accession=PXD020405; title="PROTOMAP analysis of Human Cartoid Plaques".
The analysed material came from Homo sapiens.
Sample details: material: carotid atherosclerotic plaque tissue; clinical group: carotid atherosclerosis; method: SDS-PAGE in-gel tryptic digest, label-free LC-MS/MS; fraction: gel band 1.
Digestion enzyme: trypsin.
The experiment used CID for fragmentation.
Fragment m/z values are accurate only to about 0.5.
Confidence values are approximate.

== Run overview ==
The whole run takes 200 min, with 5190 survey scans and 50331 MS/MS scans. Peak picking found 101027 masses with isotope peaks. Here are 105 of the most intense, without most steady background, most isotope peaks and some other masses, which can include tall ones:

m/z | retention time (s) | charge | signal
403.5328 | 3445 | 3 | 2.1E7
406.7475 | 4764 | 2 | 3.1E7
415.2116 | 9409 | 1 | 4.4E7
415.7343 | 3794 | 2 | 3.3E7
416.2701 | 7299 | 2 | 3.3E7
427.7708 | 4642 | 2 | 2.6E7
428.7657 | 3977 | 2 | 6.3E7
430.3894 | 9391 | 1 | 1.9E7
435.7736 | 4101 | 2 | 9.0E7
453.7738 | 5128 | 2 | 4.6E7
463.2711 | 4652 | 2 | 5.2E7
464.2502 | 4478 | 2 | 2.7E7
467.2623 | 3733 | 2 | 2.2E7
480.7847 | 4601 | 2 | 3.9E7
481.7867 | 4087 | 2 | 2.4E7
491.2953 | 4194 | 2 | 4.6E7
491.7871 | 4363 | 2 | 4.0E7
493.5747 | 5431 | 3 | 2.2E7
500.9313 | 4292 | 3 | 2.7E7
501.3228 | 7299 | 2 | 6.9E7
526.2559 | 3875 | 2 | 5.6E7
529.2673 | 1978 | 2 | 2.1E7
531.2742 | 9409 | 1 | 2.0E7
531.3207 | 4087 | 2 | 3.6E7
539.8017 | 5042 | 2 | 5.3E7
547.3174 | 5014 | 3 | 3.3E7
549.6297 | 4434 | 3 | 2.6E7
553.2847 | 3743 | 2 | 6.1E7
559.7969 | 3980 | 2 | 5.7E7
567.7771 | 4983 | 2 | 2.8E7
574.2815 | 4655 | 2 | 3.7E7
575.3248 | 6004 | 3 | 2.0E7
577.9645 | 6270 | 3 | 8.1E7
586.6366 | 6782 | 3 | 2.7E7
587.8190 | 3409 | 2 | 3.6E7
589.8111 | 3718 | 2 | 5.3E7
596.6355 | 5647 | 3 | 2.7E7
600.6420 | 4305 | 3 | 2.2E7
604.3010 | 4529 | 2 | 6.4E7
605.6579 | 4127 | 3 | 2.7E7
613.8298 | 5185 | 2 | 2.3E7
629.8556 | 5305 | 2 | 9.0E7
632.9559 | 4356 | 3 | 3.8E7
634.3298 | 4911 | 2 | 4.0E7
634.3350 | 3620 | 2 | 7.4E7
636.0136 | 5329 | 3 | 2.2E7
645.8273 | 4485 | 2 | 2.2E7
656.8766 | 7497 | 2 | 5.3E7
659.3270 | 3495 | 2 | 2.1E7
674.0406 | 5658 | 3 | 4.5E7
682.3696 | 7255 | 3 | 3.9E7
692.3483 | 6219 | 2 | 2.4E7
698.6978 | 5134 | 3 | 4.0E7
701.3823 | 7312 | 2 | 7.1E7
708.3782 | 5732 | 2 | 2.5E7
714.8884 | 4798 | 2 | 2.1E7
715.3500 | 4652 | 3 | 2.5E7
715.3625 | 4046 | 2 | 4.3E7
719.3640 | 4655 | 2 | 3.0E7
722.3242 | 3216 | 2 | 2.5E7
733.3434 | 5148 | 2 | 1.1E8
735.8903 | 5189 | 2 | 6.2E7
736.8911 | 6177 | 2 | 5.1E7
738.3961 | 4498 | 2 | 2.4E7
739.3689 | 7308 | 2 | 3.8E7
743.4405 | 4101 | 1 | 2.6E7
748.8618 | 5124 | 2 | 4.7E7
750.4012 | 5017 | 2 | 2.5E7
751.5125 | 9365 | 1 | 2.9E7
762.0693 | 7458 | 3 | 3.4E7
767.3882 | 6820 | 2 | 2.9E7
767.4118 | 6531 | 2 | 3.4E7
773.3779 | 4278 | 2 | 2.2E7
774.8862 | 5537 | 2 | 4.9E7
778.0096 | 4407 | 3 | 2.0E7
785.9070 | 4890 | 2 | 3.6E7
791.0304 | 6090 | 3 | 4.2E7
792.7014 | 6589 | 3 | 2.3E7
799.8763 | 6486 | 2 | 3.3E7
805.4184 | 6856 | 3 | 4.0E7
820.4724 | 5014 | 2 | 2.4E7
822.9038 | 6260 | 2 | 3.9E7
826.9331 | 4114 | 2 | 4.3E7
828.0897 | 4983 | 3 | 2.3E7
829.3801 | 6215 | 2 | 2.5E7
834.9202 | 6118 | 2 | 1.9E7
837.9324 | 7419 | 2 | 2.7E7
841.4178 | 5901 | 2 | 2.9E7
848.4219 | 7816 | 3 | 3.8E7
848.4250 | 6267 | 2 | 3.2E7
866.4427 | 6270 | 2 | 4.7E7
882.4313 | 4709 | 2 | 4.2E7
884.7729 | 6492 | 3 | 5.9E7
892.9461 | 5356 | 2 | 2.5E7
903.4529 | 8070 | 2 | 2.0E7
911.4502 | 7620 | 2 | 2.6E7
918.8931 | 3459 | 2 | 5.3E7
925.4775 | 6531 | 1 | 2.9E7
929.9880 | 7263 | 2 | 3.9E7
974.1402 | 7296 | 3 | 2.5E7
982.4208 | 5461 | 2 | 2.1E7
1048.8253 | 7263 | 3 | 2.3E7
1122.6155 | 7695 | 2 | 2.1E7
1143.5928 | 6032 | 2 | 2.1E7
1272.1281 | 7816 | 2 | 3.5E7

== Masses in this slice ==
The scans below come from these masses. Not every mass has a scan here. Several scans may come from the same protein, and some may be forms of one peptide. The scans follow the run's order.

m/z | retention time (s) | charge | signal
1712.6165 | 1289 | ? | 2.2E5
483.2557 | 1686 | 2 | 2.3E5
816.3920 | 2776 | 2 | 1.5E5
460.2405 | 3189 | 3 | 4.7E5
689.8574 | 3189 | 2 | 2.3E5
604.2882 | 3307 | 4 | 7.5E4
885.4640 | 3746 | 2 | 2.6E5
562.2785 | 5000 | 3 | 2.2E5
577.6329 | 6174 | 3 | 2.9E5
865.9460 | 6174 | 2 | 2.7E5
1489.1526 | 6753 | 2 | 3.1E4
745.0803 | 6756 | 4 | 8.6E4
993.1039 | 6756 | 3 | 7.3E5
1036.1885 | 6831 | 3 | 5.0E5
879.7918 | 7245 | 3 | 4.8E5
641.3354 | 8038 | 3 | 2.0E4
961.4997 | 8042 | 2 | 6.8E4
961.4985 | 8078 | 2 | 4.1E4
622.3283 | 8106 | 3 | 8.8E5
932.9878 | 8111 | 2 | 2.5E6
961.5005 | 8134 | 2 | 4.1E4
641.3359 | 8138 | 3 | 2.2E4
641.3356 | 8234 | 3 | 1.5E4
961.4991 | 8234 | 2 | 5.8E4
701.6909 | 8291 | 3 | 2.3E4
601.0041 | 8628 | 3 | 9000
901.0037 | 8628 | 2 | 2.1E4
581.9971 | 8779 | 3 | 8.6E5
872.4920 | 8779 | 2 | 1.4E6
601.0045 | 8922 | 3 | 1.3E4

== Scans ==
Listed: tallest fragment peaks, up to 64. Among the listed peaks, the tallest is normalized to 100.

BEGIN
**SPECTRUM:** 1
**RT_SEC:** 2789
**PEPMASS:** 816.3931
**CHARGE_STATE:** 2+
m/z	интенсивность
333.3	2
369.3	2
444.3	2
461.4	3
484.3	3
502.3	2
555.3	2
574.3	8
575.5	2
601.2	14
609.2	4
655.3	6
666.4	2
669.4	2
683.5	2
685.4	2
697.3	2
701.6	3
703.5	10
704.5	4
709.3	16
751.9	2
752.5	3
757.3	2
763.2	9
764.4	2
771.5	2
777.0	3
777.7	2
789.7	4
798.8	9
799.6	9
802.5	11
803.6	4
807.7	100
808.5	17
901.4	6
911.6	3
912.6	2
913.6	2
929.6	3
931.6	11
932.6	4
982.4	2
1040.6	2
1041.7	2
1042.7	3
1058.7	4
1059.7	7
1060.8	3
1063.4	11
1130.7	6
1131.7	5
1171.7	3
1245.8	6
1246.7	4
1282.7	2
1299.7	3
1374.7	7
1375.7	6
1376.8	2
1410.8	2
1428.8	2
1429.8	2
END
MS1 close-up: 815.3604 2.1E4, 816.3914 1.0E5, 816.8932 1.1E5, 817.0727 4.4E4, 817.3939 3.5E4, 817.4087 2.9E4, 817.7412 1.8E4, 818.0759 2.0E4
Putative IDs: {"EKEDAQEVELQEGK": "very high"}
Peak identities:
| m/z | ion |
|---|---|
| 807.7 | p-H2O++ |
| 802.5 | y7 |
| 931.6 | y8 |
| 703.5 | y6 |
| 574.3 | y5 |
| 1374.7 | y12 |
| 1059.7 | y9 |
| 1130.7 | y10 |
| 1245.8 | y11 |
| 1375.7 | y12 isotope |
| 1131.7 | y10 isotope |
| 932.6 | y8 isotope |
| 1246.7 | y11 isotope |
| 803.6 | y7 isotope |
| 704.5 | y6 isotope |
| 1058.7 | b9 |
| 1060.8 | y9 isotope |
| 1171.7 | b10 |
| 929.6 | b8 |
| 911.6 | b8-H2O |
| 1042.7 | y9-NH3 |
| 701.6 | b6 |
| 461.4 | y4 |
| 1299.7 | b11 |
| 484.3 | b4-H2O |
| 1428.8 | b12 |
| 1040.6 | b9-H2O |
| 555.3 | b5-H2O |
| 333.3 | y3 |
| 502.3 | b4 |
| 913.6 | y8-H2O |
| 1282.7 | b11-NH3 |
| 575.5 | y5 isotope |
| 1429.8 | b12 isotope |
| 1410.8 | b12-H2O |
| 369.3 | b3-H2O |

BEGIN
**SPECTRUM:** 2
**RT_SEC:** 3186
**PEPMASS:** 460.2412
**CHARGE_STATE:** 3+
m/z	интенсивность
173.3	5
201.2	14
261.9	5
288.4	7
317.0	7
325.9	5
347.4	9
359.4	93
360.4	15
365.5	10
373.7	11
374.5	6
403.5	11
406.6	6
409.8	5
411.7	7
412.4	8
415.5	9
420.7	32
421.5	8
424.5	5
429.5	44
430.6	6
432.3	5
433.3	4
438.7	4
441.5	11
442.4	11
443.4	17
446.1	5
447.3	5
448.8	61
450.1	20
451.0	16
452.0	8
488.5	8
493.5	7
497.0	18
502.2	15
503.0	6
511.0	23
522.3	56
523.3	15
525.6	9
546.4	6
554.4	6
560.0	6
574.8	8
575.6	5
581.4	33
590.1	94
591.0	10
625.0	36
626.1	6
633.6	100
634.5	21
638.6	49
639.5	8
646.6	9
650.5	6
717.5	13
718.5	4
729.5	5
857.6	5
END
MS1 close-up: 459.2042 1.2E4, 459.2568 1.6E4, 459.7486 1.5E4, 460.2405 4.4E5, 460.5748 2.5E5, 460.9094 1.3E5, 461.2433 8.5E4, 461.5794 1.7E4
Putative IDs: {"LSERENQYALR": "very high"}
Peak identities:
| m/z | ion |
|---|---|
| 633.6 | y10++ |
| 590.1 | y9++ |
| 359.4 | y3 |
| 522.3 | y4 |
| 429.5 | b7++ |
| 511.0 | b8++ |
| 523.3 | y4 isotope |
| 360.4 | y3 isotope |
| 201.2 | b2 |
| 365.5 | b6++ |
| 525.6 | y8++ |
| 288.4 | y2 |
| 650.5 | y5 |
| 546.4 | b9++ |
| 261.9 | y4++ |
| 729.5 | b6 |
| 325.9 | y5++ |
| 857.6 | b7 |
| 173.3 | a2 |

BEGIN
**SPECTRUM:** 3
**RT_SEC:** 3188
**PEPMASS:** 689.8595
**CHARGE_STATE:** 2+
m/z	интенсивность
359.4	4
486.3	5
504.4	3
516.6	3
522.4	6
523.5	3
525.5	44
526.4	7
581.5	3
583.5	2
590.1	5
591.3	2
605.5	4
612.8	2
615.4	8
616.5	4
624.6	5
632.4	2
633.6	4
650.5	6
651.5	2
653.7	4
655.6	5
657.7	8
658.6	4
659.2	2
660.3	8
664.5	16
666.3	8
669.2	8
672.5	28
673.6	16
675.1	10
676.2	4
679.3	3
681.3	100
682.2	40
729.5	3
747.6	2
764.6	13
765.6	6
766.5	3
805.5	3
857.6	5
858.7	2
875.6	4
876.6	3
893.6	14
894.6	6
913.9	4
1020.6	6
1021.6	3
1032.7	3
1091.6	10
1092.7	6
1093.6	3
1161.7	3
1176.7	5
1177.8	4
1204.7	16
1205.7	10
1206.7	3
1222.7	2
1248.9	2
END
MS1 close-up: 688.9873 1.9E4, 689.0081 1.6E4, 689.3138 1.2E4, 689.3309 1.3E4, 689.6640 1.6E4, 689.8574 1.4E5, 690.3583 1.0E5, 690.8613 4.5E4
Same neutral mass as scan 2, in a different charge state and at about the same time. Recurring here: that scan's b6, b7, y3, y4, y5 and y8++.
Putative IDs: {"LSERENQYALR": "very high"}
Peak identities:
| m/z | ion |
|---|---|
| 681.3 | p-H2O++ |
| 525.5 | y8++ |
| 1204.7 | b10 |
| 893.6 | y7 |
| 764.6 | y6 |
| 1205.7 | b10 isotope |
| 1091.6 | b9 |
| 615.4 | b5 |
| 522.4 | y4 |
| 1092.7 | b9 isotope |
| 765.6 | y6 isotope |
| 894.6 | y7 isotope |
| 650.5 | y5 |
| 1020.6 | b8 |
| 486.3 | b4 |
| 1176.7 | a10 |
| 857.6 | b7 |
| 875.6 | y7-H2O |
| 359.4 | y3 |
| 1032.7 | y8-NH3 |
| 729.5 | b6 |
| 1021.6 | b8 isotope |
| 1161.7 | y9-NH3 |
| 504.4 | y4-H2O |
| 858.7 | b7 isotope |
| 651.5 | y5 isotope |

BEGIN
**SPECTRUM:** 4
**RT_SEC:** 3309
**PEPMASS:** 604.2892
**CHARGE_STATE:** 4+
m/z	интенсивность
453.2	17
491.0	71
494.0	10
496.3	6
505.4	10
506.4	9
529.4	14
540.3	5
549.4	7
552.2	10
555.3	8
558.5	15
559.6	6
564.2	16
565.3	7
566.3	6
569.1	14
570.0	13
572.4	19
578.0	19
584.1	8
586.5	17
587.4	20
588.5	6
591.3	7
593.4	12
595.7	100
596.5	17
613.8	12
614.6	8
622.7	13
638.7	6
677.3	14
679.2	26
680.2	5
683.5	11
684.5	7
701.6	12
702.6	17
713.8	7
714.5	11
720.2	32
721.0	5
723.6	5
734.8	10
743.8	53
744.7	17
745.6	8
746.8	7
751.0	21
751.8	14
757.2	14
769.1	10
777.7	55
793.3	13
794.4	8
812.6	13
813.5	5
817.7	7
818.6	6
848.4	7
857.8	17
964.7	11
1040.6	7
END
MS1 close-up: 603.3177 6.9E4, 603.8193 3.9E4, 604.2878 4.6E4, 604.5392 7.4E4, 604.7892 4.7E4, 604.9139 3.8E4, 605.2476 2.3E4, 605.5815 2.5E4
Putative IDs: {"EKEDAQEVELQEGKVHSESDK": "very high"}
Peak identities:
| m/z | ion |
|---|---|
| 743.8 | y13++ or b13++ |
| 679.2 | y12++ |
| 857.8 | y15++ |
| 586.5 | b10++ |
| 558.5 | y10++ |
| 793.3 | y14++ |
| 622.7 | y11++ |
| 555.3 | b5-H2O |

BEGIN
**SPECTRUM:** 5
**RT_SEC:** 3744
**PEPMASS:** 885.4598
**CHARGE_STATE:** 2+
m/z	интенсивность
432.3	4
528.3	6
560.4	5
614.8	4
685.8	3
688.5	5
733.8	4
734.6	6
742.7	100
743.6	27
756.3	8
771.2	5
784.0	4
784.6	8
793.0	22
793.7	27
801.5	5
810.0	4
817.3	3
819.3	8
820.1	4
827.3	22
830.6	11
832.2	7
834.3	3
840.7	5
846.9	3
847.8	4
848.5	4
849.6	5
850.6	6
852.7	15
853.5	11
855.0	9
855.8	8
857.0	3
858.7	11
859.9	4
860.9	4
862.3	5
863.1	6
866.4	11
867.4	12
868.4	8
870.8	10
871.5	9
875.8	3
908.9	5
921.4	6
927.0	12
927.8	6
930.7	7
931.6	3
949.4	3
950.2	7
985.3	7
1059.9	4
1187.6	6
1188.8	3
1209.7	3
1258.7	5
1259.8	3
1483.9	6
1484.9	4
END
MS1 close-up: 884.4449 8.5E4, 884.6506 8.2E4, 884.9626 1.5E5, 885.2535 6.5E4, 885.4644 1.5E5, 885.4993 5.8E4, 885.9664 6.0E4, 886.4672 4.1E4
Putative IDs: {"AITPQAQEELQKQER via the M+1 peak": "high"}
Peak identities:
| m/z | ion |
|---|---|
| 742.7 | y12++ |
| 793.0 | y13++ |
| 1187.6 | y9 |
| 688.5 | y5 |
| 849.6 | y14++ |
| 560.4 | y4 |
| 1258.7 | y10 |
| 801.5 | y6 |
| 432.3 | y3 |
| 1209.7 | b11 |
| 1188.8 | y9 isotope |
| 1259.8 | y10 isotope |

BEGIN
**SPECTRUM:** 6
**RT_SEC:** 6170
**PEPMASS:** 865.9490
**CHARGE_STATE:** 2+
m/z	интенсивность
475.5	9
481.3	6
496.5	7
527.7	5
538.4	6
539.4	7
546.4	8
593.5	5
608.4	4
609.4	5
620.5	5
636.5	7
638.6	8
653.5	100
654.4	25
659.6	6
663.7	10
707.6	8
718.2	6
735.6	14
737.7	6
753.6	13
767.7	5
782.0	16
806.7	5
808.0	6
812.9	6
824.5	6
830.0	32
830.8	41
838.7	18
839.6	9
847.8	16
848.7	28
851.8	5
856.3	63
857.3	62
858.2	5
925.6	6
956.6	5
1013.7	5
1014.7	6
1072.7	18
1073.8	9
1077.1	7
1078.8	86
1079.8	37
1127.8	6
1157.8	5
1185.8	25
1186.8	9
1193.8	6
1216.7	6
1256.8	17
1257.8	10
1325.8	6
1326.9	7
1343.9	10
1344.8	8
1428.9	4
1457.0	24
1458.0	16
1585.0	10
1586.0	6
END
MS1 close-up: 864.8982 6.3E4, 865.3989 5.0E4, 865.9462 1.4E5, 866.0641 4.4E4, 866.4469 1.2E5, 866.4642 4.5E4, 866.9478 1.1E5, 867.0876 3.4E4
Putative IDs: {"RAYFN(deam)GQSFIASIQK": "very high"}
Peak identities:
| m/z | ion |
|---|---|
| 653.5 | b5 |
| 1078.8 | y10 |
| 1079.8 | y10 isotope |
| 654.4 | b5 isotope |
| 1185.8 | b10 |
| 1457.0 | b13 |
| 1072.7 | b9 |
| 1256.8 | b11 |
| 1458.0 | b13 isotope |
| 1343.9 | b12 |
| 1585.0 | b14 |
| 1257.8 | b11 isotope |
| 1186.8 | b10 isotope |
| 475.5 | y4 |
| 1073.8 | b9 isotope |
| 546.4 | y5 |
| 1344.8 | b12 isotope |
| 1326.9 | b12-NH3 |
| 636.5 | b5-NH3 |
| 1586.0 | b14 isotope |
| 538.4 | b4 |
| 1325.8 | b12-H2O |
| 659.6 | y6 |
| 925.6 | b8 |
| 1193.8 | y11 |
| 1157.8 | a10 |
| 806.7 | y7 |
| 1428.9 | a13 |

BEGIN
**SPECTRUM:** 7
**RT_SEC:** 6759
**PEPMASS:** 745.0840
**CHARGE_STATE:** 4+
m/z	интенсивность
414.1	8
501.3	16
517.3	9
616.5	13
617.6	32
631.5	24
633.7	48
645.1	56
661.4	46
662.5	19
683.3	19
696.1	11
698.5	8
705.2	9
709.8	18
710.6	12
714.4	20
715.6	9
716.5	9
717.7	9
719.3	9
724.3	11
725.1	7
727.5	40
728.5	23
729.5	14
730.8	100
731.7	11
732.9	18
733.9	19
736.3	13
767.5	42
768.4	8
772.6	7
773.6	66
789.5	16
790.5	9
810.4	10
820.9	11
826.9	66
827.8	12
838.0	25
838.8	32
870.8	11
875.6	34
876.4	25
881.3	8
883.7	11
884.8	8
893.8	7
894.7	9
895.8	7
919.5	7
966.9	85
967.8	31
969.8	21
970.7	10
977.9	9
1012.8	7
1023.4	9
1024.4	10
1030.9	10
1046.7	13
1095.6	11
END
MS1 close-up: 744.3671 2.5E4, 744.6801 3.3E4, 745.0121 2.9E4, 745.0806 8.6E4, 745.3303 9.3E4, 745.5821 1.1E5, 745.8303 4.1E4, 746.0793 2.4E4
Putative IDs: {"GAPQFC(cam)QPC(cam)PC(cam)PLPHLANFAESC(cam)YR": "high"}
Peak identities:
| m/z | ion |
|---|---|
| 730.8 | y18+++ |
| 966.9 | y16++ or b17++ |
| 645.1 | y16+++ |
| 661.4 | b6 |
| 875.6 | y21+++ |
| 838.0 | y14++ |
| 714.4 | y5 |
| 662.5 | b6 isotope |
| 732.9 | y12++ |
| 501.3 | b5 |
| 789.5 | y13++ or b7 |
| 1046.7 | y17++ or y8 |
| 715.6 | y5 isotope |
| 1023.4 | b18++ |

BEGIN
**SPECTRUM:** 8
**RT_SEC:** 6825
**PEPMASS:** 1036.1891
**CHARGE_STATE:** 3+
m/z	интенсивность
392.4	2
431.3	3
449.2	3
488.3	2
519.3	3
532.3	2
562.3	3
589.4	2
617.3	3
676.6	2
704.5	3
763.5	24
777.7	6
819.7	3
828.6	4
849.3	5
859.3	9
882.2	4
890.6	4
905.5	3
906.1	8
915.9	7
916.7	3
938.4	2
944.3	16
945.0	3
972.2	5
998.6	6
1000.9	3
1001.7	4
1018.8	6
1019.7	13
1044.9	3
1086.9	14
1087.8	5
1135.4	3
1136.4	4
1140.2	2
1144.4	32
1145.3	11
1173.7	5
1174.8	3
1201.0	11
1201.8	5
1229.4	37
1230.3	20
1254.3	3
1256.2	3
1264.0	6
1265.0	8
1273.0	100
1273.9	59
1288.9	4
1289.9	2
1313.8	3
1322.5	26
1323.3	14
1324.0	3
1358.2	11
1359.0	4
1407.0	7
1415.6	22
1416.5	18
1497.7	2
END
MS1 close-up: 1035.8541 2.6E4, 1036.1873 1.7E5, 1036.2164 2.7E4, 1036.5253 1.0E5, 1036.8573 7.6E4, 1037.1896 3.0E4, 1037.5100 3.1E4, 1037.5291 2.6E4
Putative IDs: {"IYDAVSGIDTQ(deam)IIYHKDESENLLNQAR": "low", "IYDAVSGIDTQIIYHKDESEN(deam)LLNQAR": "very low"}
These differ only in where the modification sits.
Peak identities, taking the likeliest candidate:
| m/z | ion |
|---|---|
| 1273.0 | y22++ |
| 1229.4 | y21++ |
| 1144.4 | y19++ |
| 1322.5 | y23++ |
| 763.5 | y19+++ |
| 1415.6 | y25++ |
| 944.3 | y25+++ |
| 1086.9 | y18++ |
| 1201.0 | y20++ |
| 1358.2 | y24++ or b24-H2O++ |
| 859.3 | y14++ |
| 906.1 | y24+++ or b24-H2O+++ |
| 1173.7 | y10 |
| 828.6 | y7 |
| 1174.8 | y10 isotope |
| 562.3 | b5 |
| 488.3 | y4 |
| 1140.2 | b20++ |

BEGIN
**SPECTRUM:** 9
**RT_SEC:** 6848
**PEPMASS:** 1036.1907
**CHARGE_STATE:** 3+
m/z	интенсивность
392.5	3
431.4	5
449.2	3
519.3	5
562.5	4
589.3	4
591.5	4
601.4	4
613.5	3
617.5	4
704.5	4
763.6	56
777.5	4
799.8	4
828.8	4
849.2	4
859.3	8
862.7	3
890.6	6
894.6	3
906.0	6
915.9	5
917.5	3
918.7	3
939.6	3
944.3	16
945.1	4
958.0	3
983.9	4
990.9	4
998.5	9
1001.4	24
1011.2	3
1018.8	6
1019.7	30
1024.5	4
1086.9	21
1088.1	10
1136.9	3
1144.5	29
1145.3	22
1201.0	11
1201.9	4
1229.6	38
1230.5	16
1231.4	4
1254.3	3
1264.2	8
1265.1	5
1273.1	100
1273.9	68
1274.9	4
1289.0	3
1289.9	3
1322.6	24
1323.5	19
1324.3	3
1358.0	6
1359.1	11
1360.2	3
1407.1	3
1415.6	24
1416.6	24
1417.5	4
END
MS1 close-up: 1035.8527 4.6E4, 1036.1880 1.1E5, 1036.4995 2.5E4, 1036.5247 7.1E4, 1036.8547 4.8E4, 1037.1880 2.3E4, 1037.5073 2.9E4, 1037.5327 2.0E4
Putative IDs: {"IYDAVSGIDTQIIYHKDESEN(deam)LLNQAR": "very low", "IYDAVSGIDTQ(deam)IIYHKDESENLLNQAR": "very low", "IYDAVSGIDTQIIYHKDESENLLN(deam)QAR": "very low"}
These differ only in where the modification sits.
Peak identities, taking the likeliest candidate:
| m/z | ion |
|---|---|
| 1273.1 | y22++ |
| 763.6 | y19+++ |
| 1229.6 | y21++ |
| 1144.5 | y19++ |
| 1322.6 | y23++ |
| 1415.6 | y25++ |
| 1086.9 | y18++ |
| 944.3 | y25+++ |
| 1201.0 | y20++ |
| 998.5 | y26+++ |
| 1264.2 | y22-H2O++ |
| 915.9 | y15++ |
| 562.5 | b5 |
| 601.4 | y5 |

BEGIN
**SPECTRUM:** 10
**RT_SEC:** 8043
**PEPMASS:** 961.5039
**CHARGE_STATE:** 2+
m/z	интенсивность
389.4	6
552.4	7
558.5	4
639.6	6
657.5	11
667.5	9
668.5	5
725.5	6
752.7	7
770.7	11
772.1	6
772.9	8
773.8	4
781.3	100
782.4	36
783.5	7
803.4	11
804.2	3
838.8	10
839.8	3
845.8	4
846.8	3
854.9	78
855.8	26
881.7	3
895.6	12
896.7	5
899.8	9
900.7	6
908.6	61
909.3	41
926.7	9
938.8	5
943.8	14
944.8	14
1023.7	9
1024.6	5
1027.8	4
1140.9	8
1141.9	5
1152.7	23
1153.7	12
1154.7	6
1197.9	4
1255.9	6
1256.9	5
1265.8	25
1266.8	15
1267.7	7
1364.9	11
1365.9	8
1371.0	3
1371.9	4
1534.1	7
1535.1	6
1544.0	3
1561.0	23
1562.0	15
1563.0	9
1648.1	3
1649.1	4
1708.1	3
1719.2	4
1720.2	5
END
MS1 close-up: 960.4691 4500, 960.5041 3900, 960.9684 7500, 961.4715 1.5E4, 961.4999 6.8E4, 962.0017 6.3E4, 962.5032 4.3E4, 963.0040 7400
Putative IDs: no reliable match

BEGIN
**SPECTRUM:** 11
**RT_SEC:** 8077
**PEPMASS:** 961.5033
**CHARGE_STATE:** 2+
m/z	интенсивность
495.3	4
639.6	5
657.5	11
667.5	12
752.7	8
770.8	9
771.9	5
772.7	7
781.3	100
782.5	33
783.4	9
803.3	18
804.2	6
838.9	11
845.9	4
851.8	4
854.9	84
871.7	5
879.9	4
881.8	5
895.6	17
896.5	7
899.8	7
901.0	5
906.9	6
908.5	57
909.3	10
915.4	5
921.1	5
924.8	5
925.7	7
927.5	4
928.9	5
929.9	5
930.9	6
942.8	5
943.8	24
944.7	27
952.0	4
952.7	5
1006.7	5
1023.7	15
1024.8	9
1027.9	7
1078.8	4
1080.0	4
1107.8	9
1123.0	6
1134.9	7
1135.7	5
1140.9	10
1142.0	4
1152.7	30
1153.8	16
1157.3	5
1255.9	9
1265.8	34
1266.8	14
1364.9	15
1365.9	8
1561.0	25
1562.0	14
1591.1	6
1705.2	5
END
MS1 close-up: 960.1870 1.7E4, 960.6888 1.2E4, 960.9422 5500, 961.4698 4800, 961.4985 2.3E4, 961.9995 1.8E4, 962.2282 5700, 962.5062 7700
Putative IDs: {"TLFPVVLEQLDD(cam)YNAK": "moderate", "TLFPVVLEQLD(cam)DYNAK": "very low"}
These differ only in where the modification sits.
Peak identities, taking the likeliest candidate:
| m/z | ion |
|---|---|
| 781.3 | y13++ |
| 854.9 | y14++ |
| 1265.8 | y10 |
| 782.5 | y6 |
| 1152.7 | y9 |
| 1561.0 | y13 |
| 895.6 | y7 |
| 1153.8 | y9 isotope |
| 1023.7 | y8 |
| 1364.9 | y11 |
| 1562.0 | y13 isotope |
| 1266.8 | y10 isotope |
| 667.5 | y5 |
| 657.5 | b6 |
| 1140.9 | b10 |
| 783.4 | y6 isotope |
| 1255.9 | b11 |
| 770.8 | b7 |
| 1024.8 | y8 isotope |
| 752.7 | b7-H2O |
| 1365.9 | y11 isotope |
| 899.8 | b8 |
| 896.5 | y7 isotope |
| 1123.0 | b10-H2O |
| 1591.1 | b13 |
| 881.8 | b8-H2O |
| 952.7 | p-H2O++ |
| 771.9 | b7 isotope |
| 871.7 | a8 |
| 639.6 | b6-H2O |
| 1006.7 | y8-NH3 |
| 495.3 | y4 |
| 1142.0 | b10 isotope |

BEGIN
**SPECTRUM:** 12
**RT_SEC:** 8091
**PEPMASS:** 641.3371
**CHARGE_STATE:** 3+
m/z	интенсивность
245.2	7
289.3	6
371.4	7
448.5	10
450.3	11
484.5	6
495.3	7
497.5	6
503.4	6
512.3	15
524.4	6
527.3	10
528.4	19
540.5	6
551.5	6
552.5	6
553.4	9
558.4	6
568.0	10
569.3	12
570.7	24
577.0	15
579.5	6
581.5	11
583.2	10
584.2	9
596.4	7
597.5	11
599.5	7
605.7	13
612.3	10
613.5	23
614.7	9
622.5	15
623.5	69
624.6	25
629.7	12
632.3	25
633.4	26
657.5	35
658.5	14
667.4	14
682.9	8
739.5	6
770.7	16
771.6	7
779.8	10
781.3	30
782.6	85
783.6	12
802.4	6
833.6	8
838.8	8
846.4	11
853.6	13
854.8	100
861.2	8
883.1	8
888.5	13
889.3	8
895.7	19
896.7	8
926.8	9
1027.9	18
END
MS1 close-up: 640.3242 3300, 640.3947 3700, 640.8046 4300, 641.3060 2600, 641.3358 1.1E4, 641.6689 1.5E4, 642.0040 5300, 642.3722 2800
Putative IDs: {"TLFPVVLEQLDD(cam)YNAK": "moderate", "TLFPVVLEQLD(cam)DYNAK": "very low"}
These differ only in where the modification sits.
Peak identities, taking the likeliest candidate:
| m/z | ion |
|---|---|
| 854.8 | y14++ |
| 782.6 | y6 |
| 657.5 | b6 |
| 781.3 | y13++ |
| 633.4 | y10++ |
| 895.7 | y7 |
| 1027.9 | b9 |
| 770.7 | b7 |
| 577.0 | y9++ |
| 512.3 | y8++ |
| 667.4 | y5 |
| 658.5 | b6 isotope |
| 888.5 | b15++ |
| 783.6 | y6 isotope |
| 450.3 | b8++ |
| 448.5 | y7++ |
| 896.7 | y7 isotope |
| 771.6 | b7 isotope |
| 495.3 | y4 |
| 558.4 | b5 |
| 503.4 | y8-H2O++ |
| 540.5 | b5-H2O |

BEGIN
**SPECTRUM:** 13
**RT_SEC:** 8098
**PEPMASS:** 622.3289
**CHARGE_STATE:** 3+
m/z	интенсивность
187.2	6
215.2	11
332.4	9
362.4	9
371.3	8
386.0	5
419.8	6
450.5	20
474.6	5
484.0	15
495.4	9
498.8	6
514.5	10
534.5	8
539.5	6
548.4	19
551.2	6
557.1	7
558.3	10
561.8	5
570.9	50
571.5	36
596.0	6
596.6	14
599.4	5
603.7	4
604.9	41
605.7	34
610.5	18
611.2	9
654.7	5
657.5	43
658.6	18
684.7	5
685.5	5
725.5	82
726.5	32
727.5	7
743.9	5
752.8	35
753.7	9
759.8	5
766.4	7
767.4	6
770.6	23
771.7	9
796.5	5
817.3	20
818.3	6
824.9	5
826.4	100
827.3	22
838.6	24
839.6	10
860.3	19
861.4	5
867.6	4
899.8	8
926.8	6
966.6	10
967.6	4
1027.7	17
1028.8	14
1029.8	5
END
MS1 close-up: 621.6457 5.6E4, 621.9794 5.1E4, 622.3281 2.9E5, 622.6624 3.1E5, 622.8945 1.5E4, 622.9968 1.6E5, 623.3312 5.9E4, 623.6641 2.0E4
Putative IDs: {"TLFPVVLEQLDDYNAK": "very high"}
Peak identities:
| m/z | ion |
|---|---|
| 826.4 | y14++ |
| 725.5 | y6 |
| 570.9 | b10++ |
| 657.5 | b6 |
| 604.9 | y10++ |
| 752.8 | y13++ |
| 726.5 | y6 isotope |
| 838.6 | y7 |
| 770.6 | b7 |
| 450.5 | b8++ |
| 860.3 | b15++ |
| 548.4 | y9++ |
| 658.6 | b6 isotope |
| 610.5 | y5 |
| 1027.7 | b9 |
| 484.0 | y8++ |
| 1028.8 | b9 isotope |
| 215.2 | b2 |
| 514.5 | b9++ |
| 966.6 | y8 |
| 839.6 | y7 isotope |
| 771.7 | b7 isotope |
| 362.4 | b3 |
| 332.4 | y3 |
| 495.4 | y4 |
| 899.8 | b8 |
| 596.0 | y10-H2O++ |
| 654.7 | y11++ |
| 967.6 | y8 isotope |

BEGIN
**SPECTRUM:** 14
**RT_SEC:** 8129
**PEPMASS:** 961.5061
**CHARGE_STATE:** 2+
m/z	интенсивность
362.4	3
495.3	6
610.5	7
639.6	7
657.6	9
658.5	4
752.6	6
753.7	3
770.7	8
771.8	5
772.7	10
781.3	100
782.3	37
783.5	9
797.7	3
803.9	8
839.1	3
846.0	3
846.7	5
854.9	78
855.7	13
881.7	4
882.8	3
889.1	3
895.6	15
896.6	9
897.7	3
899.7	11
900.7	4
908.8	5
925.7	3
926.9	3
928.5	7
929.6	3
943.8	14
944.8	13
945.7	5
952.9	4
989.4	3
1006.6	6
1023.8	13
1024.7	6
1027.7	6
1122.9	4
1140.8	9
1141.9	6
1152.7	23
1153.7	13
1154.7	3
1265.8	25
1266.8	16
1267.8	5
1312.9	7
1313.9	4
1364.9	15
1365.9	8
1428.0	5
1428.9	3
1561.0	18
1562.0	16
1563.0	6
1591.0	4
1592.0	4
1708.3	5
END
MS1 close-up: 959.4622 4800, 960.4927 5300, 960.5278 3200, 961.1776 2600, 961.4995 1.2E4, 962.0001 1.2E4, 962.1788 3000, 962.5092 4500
Relative to scan 13, this peptide measures about 57.03 Da heavier. The peaks in common include scan 13's b3, b6, b7, b8, b9, y4 and y5. Shifted by that mass, divided by the ion's charge: that scan's y7 to 895.6, y8 to 1023.8, y13++ to 781.3, y14++ to 854.9.
Putative IDs: {"TLFPVVLEQLD(cam)DYNAK": "high"}
Peak identities:
| m/z | ion |
|---|---|
| 781.3 | y13++ |
| 854.9 | y14++ |
| 1265.8 | y10 |
| 1152.7 | y9 |
| 1561.0 | y13 |
| 1562.0 | y13 isotope |
| 1266.8 | y10 isotope |
| 895.6 | y7 |
| 1364.9 | y11 |
| 1153.7 | y9 isotope |
| 1023.8 | y8 |
| 899.7 | b8 |
| 896.6 | y7 isotope |
| 1140.8 | b10 |
| 657.6 | b6 |
| 1365.9 | y11 isotope |
| 770.7 | b7 |
| 610.5 | y5 |
| 1312.9 | b11 |
| 639.6 | b6-H2O |
| 752.6 | b7-H2O |
| 495.3 | y4 |
| 1006.6 | y8-NH3 |
| 1024.7 | y8 isotope |
| 1141.9 | b10 isotope |
| 1027.7 | b9 |
| 771.8 | b7 isotope |
| 1428.0 | b12 |
| 952.9 | p-H2O++ |
| 881.7 | b8-H2O |
| 1313.9 | b11 isotope |
| 658.5 | b6 isotope |
| 1592.0 | b13 isotope |
| 1122.9 | b10-H2O |
| 900.7 | b8 isotope |
| 1591.0 | b13 |
| 753.7 | b7-H2O isotope |
| 1428.9 | b12 isotope |
| 362.4 | b3 |
| 882.8 | b8-H2O isotope |

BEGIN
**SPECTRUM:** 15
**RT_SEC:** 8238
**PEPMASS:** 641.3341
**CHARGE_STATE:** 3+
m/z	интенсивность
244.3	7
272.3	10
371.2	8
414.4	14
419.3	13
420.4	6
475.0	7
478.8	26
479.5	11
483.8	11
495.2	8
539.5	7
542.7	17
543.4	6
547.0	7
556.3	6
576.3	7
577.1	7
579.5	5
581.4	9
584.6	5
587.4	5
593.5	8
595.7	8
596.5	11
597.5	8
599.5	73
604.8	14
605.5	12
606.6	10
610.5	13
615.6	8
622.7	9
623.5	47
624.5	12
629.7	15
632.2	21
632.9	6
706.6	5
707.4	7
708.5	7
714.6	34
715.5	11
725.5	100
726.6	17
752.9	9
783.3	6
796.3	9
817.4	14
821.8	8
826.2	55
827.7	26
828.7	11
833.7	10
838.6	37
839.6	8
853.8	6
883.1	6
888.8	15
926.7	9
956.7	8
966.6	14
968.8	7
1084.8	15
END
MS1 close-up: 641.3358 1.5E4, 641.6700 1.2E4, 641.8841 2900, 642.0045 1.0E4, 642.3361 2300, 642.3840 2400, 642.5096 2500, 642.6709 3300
Relative to scan 13, the neutral mass is about 57.02 Da heavier. The peaks in common include that scan's y5, y6, y7, y8, y8++, y10++, y13++ and y14++. Moved by the same mass: that scan's b2 to 272.3, b3 to 419.3, b7 to 827.7, b8 to 956.7, b9 to 1084.8.
Putative IDs: {"(cam)-TLFPVVLEQLDDYNAK": "moderate"}
Peak identities:
| m/z | ion |
|---|---|
| 725.5 | y6 |
| 599.5 | b10++ |
| 826.2 | y14++ |
| 838.6 | y7 |
| 714.6 | b6 or b12++ |
| 827.7 | b7 |
| 726.6 | y6 isotope |
| 888.8 | b15++ |
| 1084.8 | b9 |
| 966.6 | y8 |
| 604.8 | y10++ |
| 419.3 | b3 |
| 610.5 | y5 |
| 828.7 | b7 isotope |
| 483.8 | y8++ |
| 272.3 | b2 |
| 752.9 | y13++ |
| 796.3 | b13++ |
| 839.6 | y7 isotope |
| 615.6 | b5 |
| 956.7 | b8 |
| 593.5 | y5-NH3 |
| 539.5 | y9-H2O++ |
| 708.5 | y6-NH3 |
| 475.0 | y8-H2O++ |
| 244.3 | a2 |
| 707.4 | y6-H2O |

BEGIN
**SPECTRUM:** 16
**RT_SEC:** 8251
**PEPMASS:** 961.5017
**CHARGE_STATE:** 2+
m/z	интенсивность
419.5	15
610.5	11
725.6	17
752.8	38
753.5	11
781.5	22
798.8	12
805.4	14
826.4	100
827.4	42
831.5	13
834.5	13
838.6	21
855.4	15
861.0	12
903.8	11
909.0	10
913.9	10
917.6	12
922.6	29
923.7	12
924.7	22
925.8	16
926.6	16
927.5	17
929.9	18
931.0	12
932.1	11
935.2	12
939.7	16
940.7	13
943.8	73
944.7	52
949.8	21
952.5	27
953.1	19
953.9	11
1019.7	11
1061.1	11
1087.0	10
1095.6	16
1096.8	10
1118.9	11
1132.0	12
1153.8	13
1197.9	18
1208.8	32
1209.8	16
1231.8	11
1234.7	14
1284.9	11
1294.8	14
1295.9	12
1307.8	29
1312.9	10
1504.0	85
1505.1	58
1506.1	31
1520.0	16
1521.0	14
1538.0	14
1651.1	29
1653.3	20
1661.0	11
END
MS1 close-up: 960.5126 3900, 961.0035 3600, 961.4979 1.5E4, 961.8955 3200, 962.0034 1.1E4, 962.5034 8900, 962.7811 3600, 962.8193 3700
Compared with scan 13, the neutral mass is about 57.02 Da heavier. Shared peaks include that scan's y5, y6, y7, y13++ and y14++. Shifted by that mass: that scan's b3 to 419.5.
Putative IDs: {"(cam)-TLFPVVLEQLDDYNAK": "moderate"}
Peak identities:
| m/z | ion |
|---|---|
| 826.4 | y14++ |
| 1504.0 | y13 |
| 1505.1 | y13 isotope |
| 752.8 | y13++ |
| 1208.8 | y10 |
| 1651.1 | y14 |
| 1307.8 | y11 |
| 838.6 | y7 |
| 1197.9 | b10 |
| 725.6 | y6 |
| 1209.8 | y10 isotope |
| 1095.6 | y9 |
| 419.5 | b3 |
| 1294.8 | b11-H2O |
| 1295.9 | b11-H2O isotope |
| 610.5 | y5 |
| 1312.9 | b11 |
| 1096.8 | y9 isotope |

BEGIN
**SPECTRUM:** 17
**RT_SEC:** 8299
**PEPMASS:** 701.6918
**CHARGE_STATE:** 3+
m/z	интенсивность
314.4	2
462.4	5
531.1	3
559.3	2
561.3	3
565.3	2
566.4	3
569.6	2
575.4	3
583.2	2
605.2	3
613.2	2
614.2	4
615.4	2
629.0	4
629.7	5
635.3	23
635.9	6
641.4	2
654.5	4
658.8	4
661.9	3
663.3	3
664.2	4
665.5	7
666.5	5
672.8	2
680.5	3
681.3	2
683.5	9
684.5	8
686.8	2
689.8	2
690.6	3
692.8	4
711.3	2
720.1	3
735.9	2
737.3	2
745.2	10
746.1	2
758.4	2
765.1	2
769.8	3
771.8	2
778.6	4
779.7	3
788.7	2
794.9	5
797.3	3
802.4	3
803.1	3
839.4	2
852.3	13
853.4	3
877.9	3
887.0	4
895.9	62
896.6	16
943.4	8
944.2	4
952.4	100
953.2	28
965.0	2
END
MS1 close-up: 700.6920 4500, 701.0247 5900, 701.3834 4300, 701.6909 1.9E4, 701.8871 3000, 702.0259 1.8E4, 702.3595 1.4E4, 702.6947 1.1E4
Putative IDs: {"SLLSDVEELVE(cam)KENQASR": "very low", "SLLSDVEELVEKE(cam)NQASR": "very low", "SLLSDVEE(cam)LVEKENQASR": "very low"}
These differ only in where the modification sits.
Peak identities, taking the likeliest candidate:
| m/z | ion |
|---|---|
| 952.4 | y16++ |
| 895.9 | y15++ |
| 635.3 | y16+++ |
| 852.3 | y14++ |
| 745.2 | y12++ |
| 680.5 | y11++ |
| 575.4 | y5 |

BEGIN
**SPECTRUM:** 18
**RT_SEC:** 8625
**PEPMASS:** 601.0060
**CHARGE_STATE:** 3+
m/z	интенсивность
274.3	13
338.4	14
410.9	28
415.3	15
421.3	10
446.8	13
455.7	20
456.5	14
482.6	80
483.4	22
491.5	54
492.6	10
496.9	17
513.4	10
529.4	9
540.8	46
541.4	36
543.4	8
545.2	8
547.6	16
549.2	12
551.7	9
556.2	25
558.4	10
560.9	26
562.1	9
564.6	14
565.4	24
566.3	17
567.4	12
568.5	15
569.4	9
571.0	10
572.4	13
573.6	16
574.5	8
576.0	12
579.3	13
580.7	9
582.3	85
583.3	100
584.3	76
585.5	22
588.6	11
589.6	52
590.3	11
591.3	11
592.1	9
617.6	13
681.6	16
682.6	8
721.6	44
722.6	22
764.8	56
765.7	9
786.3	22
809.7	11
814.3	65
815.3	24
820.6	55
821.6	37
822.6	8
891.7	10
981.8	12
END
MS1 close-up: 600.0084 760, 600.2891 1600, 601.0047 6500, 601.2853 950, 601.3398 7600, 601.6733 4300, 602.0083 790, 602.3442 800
Putative IDs: {"LVQNIIQTAVD(cam)QFVR": "moderate"}
Peak identities:
| m/z | ion |
|---|---|
| 482.6 | b9-H2O++ |
| 814.3 | b14++ |
| 764.8 | b13++ |
| 820.6 | y6 |
| 491.5 | b9++ |
| 540.8 | b10++ |
| 721.6 | y5 |
| 821.6 | y6 isotope |
| 560.9 | y9++ |
| 722.6 | y5 isotope |
| 496.9 | y8++ |
| 681.6 | b6 |
| 568.5 | b5 |
| 274.3 | y2 |
| 617.6 | y10++ |
| 981.8 | b9 |
| 809.7 | b7 |
| 421.3 | y3 |
| 891.7 | y7 |
| 682.6 | b6 isotope |

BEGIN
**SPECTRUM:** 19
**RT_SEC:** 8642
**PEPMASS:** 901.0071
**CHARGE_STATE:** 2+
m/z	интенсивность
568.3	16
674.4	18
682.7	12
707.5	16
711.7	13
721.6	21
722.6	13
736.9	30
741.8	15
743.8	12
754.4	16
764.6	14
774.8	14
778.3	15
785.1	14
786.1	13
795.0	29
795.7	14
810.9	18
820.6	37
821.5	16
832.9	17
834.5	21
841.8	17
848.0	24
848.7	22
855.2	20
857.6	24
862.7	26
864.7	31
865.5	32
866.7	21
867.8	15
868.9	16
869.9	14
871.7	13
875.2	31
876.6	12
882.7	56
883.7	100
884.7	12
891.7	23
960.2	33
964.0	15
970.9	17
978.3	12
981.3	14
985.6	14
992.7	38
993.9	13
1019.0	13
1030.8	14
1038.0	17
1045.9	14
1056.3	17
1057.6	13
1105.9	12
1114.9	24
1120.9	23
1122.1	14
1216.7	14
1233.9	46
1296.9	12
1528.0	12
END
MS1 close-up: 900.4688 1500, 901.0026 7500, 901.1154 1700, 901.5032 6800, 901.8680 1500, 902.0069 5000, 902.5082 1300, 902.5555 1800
Putative IDs: {"LVQNIIQTAVD(cam)QFVR": "moderate"}
Peak identities:
| m/z | ion |
|---|---|
| 1233.9 | y10 |
| 992.7 | y8 |
| 820.6 | y6 |
| 1120.9 | y9 |
| 891.7 | y7 |
| 721.6 | y5 |
| 821.5 | y6 isotope |
| 1122.1 | y9 isotope |
| 1528.0 | b13 |

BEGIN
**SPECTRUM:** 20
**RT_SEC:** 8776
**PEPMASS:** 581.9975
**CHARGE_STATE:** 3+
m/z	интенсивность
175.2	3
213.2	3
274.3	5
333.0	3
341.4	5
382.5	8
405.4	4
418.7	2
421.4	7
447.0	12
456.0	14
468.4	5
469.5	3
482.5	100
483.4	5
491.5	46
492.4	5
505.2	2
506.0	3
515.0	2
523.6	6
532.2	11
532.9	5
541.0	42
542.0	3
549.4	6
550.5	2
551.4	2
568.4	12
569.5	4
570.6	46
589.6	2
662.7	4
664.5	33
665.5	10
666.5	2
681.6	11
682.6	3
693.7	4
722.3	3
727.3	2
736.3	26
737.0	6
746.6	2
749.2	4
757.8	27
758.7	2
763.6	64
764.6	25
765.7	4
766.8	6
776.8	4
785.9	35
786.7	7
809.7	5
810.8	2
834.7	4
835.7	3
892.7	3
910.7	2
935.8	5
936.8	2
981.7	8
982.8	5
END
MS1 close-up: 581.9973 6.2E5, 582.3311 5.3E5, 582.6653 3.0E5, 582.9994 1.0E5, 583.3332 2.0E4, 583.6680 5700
Putative IDs: {"LVQNIIQTAVDQFVR": "very high"}
Peak identities:
| m/z | ion |
|---|---|
| 482.5 | b9-H2O++ |
| 763.6 | y6 |
| 491.5 | b9++ |
| 541.0 | b10++ |
| 785.9 | b14++ |
| 664.5 | y5 |
| 757.8 | y13-H2O++ |
| 736.3 | b13++ |
| 764.6 | y6 isotope |
| 456.0 | b8++ |
| 447.0 | b8-H2O++ |
| 568.4 | b5 |
| 532.2 | b10-H2O++ or y9++ |
| 681.6 | b6 |
| 665.5 | y5 isotope |
| 981.7 | b9 |
| 382.5 | y6++ |
| 421.4 | y3 |
| 549.4 | y4 |
| 766.8 | y13++ |
| 341.4 | b3 |
| 274.3 | y2 |
| 468.4 | y8++ |
| 809.7 | b7 |
| 982.8 | b9 isotope |
| 834.7 | y7 |
| 569.5 | b5 isotope |
| 405.4 | b7++ |
| 682.6 | b6 isotope |
| 213.2 | b2 |
| 175.2 | y1 |
| 835.7 | y7 isotope |
| 910.7 | b8 |
| 810.8 | b7 isotope |

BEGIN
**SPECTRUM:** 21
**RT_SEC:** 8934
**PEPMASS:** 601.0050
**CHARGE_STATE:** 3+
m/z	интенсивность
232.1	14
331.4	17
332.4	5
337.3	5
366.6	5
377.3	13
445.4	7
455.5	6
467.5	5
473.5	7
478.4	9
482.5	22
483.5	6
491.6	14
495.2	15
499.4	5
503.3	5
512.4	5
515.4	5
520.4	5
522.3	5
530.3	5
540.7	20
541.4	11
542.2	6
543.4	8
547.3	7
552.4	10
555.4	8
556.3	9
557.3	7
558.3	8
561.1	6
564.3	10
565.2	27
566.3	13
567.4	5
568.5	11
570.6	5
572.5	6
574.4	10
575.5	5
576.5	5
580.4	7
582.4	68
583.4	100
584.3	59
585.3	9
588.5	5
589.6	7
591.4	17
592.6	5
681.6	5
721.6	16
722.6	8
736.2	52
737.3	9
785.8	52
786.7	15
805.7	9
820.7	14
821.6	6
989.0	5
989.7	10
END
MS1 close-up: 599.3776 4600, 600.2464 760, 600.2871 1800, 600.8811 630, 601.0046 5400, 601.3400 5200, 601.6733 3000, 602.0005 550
Putative IDs: none found

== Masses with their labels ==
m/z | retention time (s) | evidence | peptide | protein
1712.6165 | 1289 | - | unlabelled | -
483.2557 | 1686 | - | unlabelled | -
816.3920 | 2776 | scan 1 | EKEDAQEVELQEGK | AKAP12
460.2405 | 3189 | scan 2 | LSERENQYALR | LAMA4
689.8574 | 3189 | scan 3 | LSERENQYALR | LAMA4
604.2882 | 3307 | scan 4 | EKEDAQEVELQEGKVHSESDK | AKAP12
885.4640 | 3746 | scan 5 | AITPQAQEELQKQER via the M+1 peak | AKAP12
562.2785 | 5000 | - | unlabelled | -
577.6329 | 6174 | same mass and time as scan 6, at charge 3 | RAYFN(deam)GQSFIASIQK | LAMA4
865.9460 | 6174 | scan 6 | RAYFN(deam)GQSFIASIQK | LAMA4
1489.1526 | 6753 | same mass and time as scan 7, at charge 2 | GAPQFC(cam)QPC(cam)PC(cam)PLPHLANFAESC(cam)YR | LAMA4
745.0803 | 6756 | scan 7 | GAPQFC(cam)QPC(cam)PC(cam)PLPHLANFAESC(cam)YR | LAMA4
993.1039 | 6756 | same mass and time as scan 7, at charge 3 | GAPQFC(cam)QPC(cam)PC(cam)PLPHLANFAESC(cam)YR | LAMA4
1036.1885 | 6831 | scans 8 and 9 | IYDAVSGIDTQ(deam)IIYHKDESENLLNQAR (only a guess) | LAMA4, if the peptide is right
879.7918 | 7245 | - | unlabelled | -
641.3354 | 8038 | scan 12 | TLFPVVLEQLDD(cam)YNAK (uncertain) | LAMA4, if the peptide is right
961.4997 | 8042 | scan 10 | unlabelled | -
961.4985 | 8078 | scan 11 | TLFPVVLEQLDD(cam)YNAK (site uncertain) | LAMA4
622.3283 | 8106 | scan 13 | TLFPVVLEQLDDYNAK | LAMA4
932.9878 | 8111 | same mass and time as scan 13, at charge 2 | TLFPVVLEQLDDYNAK | LAMA4
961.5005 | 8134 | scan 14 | TLFPVVLEQLD(cam)DYNAK | LAMA4
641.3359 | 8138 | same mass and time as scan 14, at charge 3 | TLFPVVLEQLD(cam)DYNAK | LAMA4
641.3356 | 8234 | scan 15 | (cam)-TLFPVVLEQLDDYNAK (uncertain) | LAMA4, if the peptide is right
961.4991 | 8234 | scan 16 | (cam)-TLFPVVLEQLDDYNAK (uncertain) | LAMA4, if the peptide is right
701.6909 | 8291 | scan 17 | SLLSDVEELVE(cam)KENQASR (only a guess) | LAMA4, if the peptide is right
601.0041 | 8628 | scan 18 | LVQNIIQTAVD(cam)QFVR (uncertain) | AKAP12, if the peptide is right
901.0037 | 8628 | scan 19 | LVQNIIQTAVD(cam)QFVR (uncertain) | AKAP12, if the peptide is right
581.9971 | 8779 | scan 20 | LVQNIIQTAVDQFVR | AKAP12
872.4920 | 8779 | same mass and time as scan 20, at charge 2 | LVQNIIQTAVDQFVR | AKAP12
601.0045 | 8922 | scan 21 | unlabelled | -

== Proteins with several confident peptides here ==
- Scans 1, 4, 5 and 20: 4 peptides of A-kinase anchor protein 12 (AKAP12, Q02952). These scans cover residues 1549-1563 and 1737-1772 of its 1782 residues. Scans 18 and 19 may belong here too.
- Scans 2, 3, 6, 7, 11, 13 and 14: 4 peptides of Laminin subunit alpha-4 (LAMA4, Q16363). These scans cover residues 124-148, 325-335, 469-484 and 1236-1250 of its 1823 residues. Scans 8, 9, 12, 15, 16 and 17 may belong here too.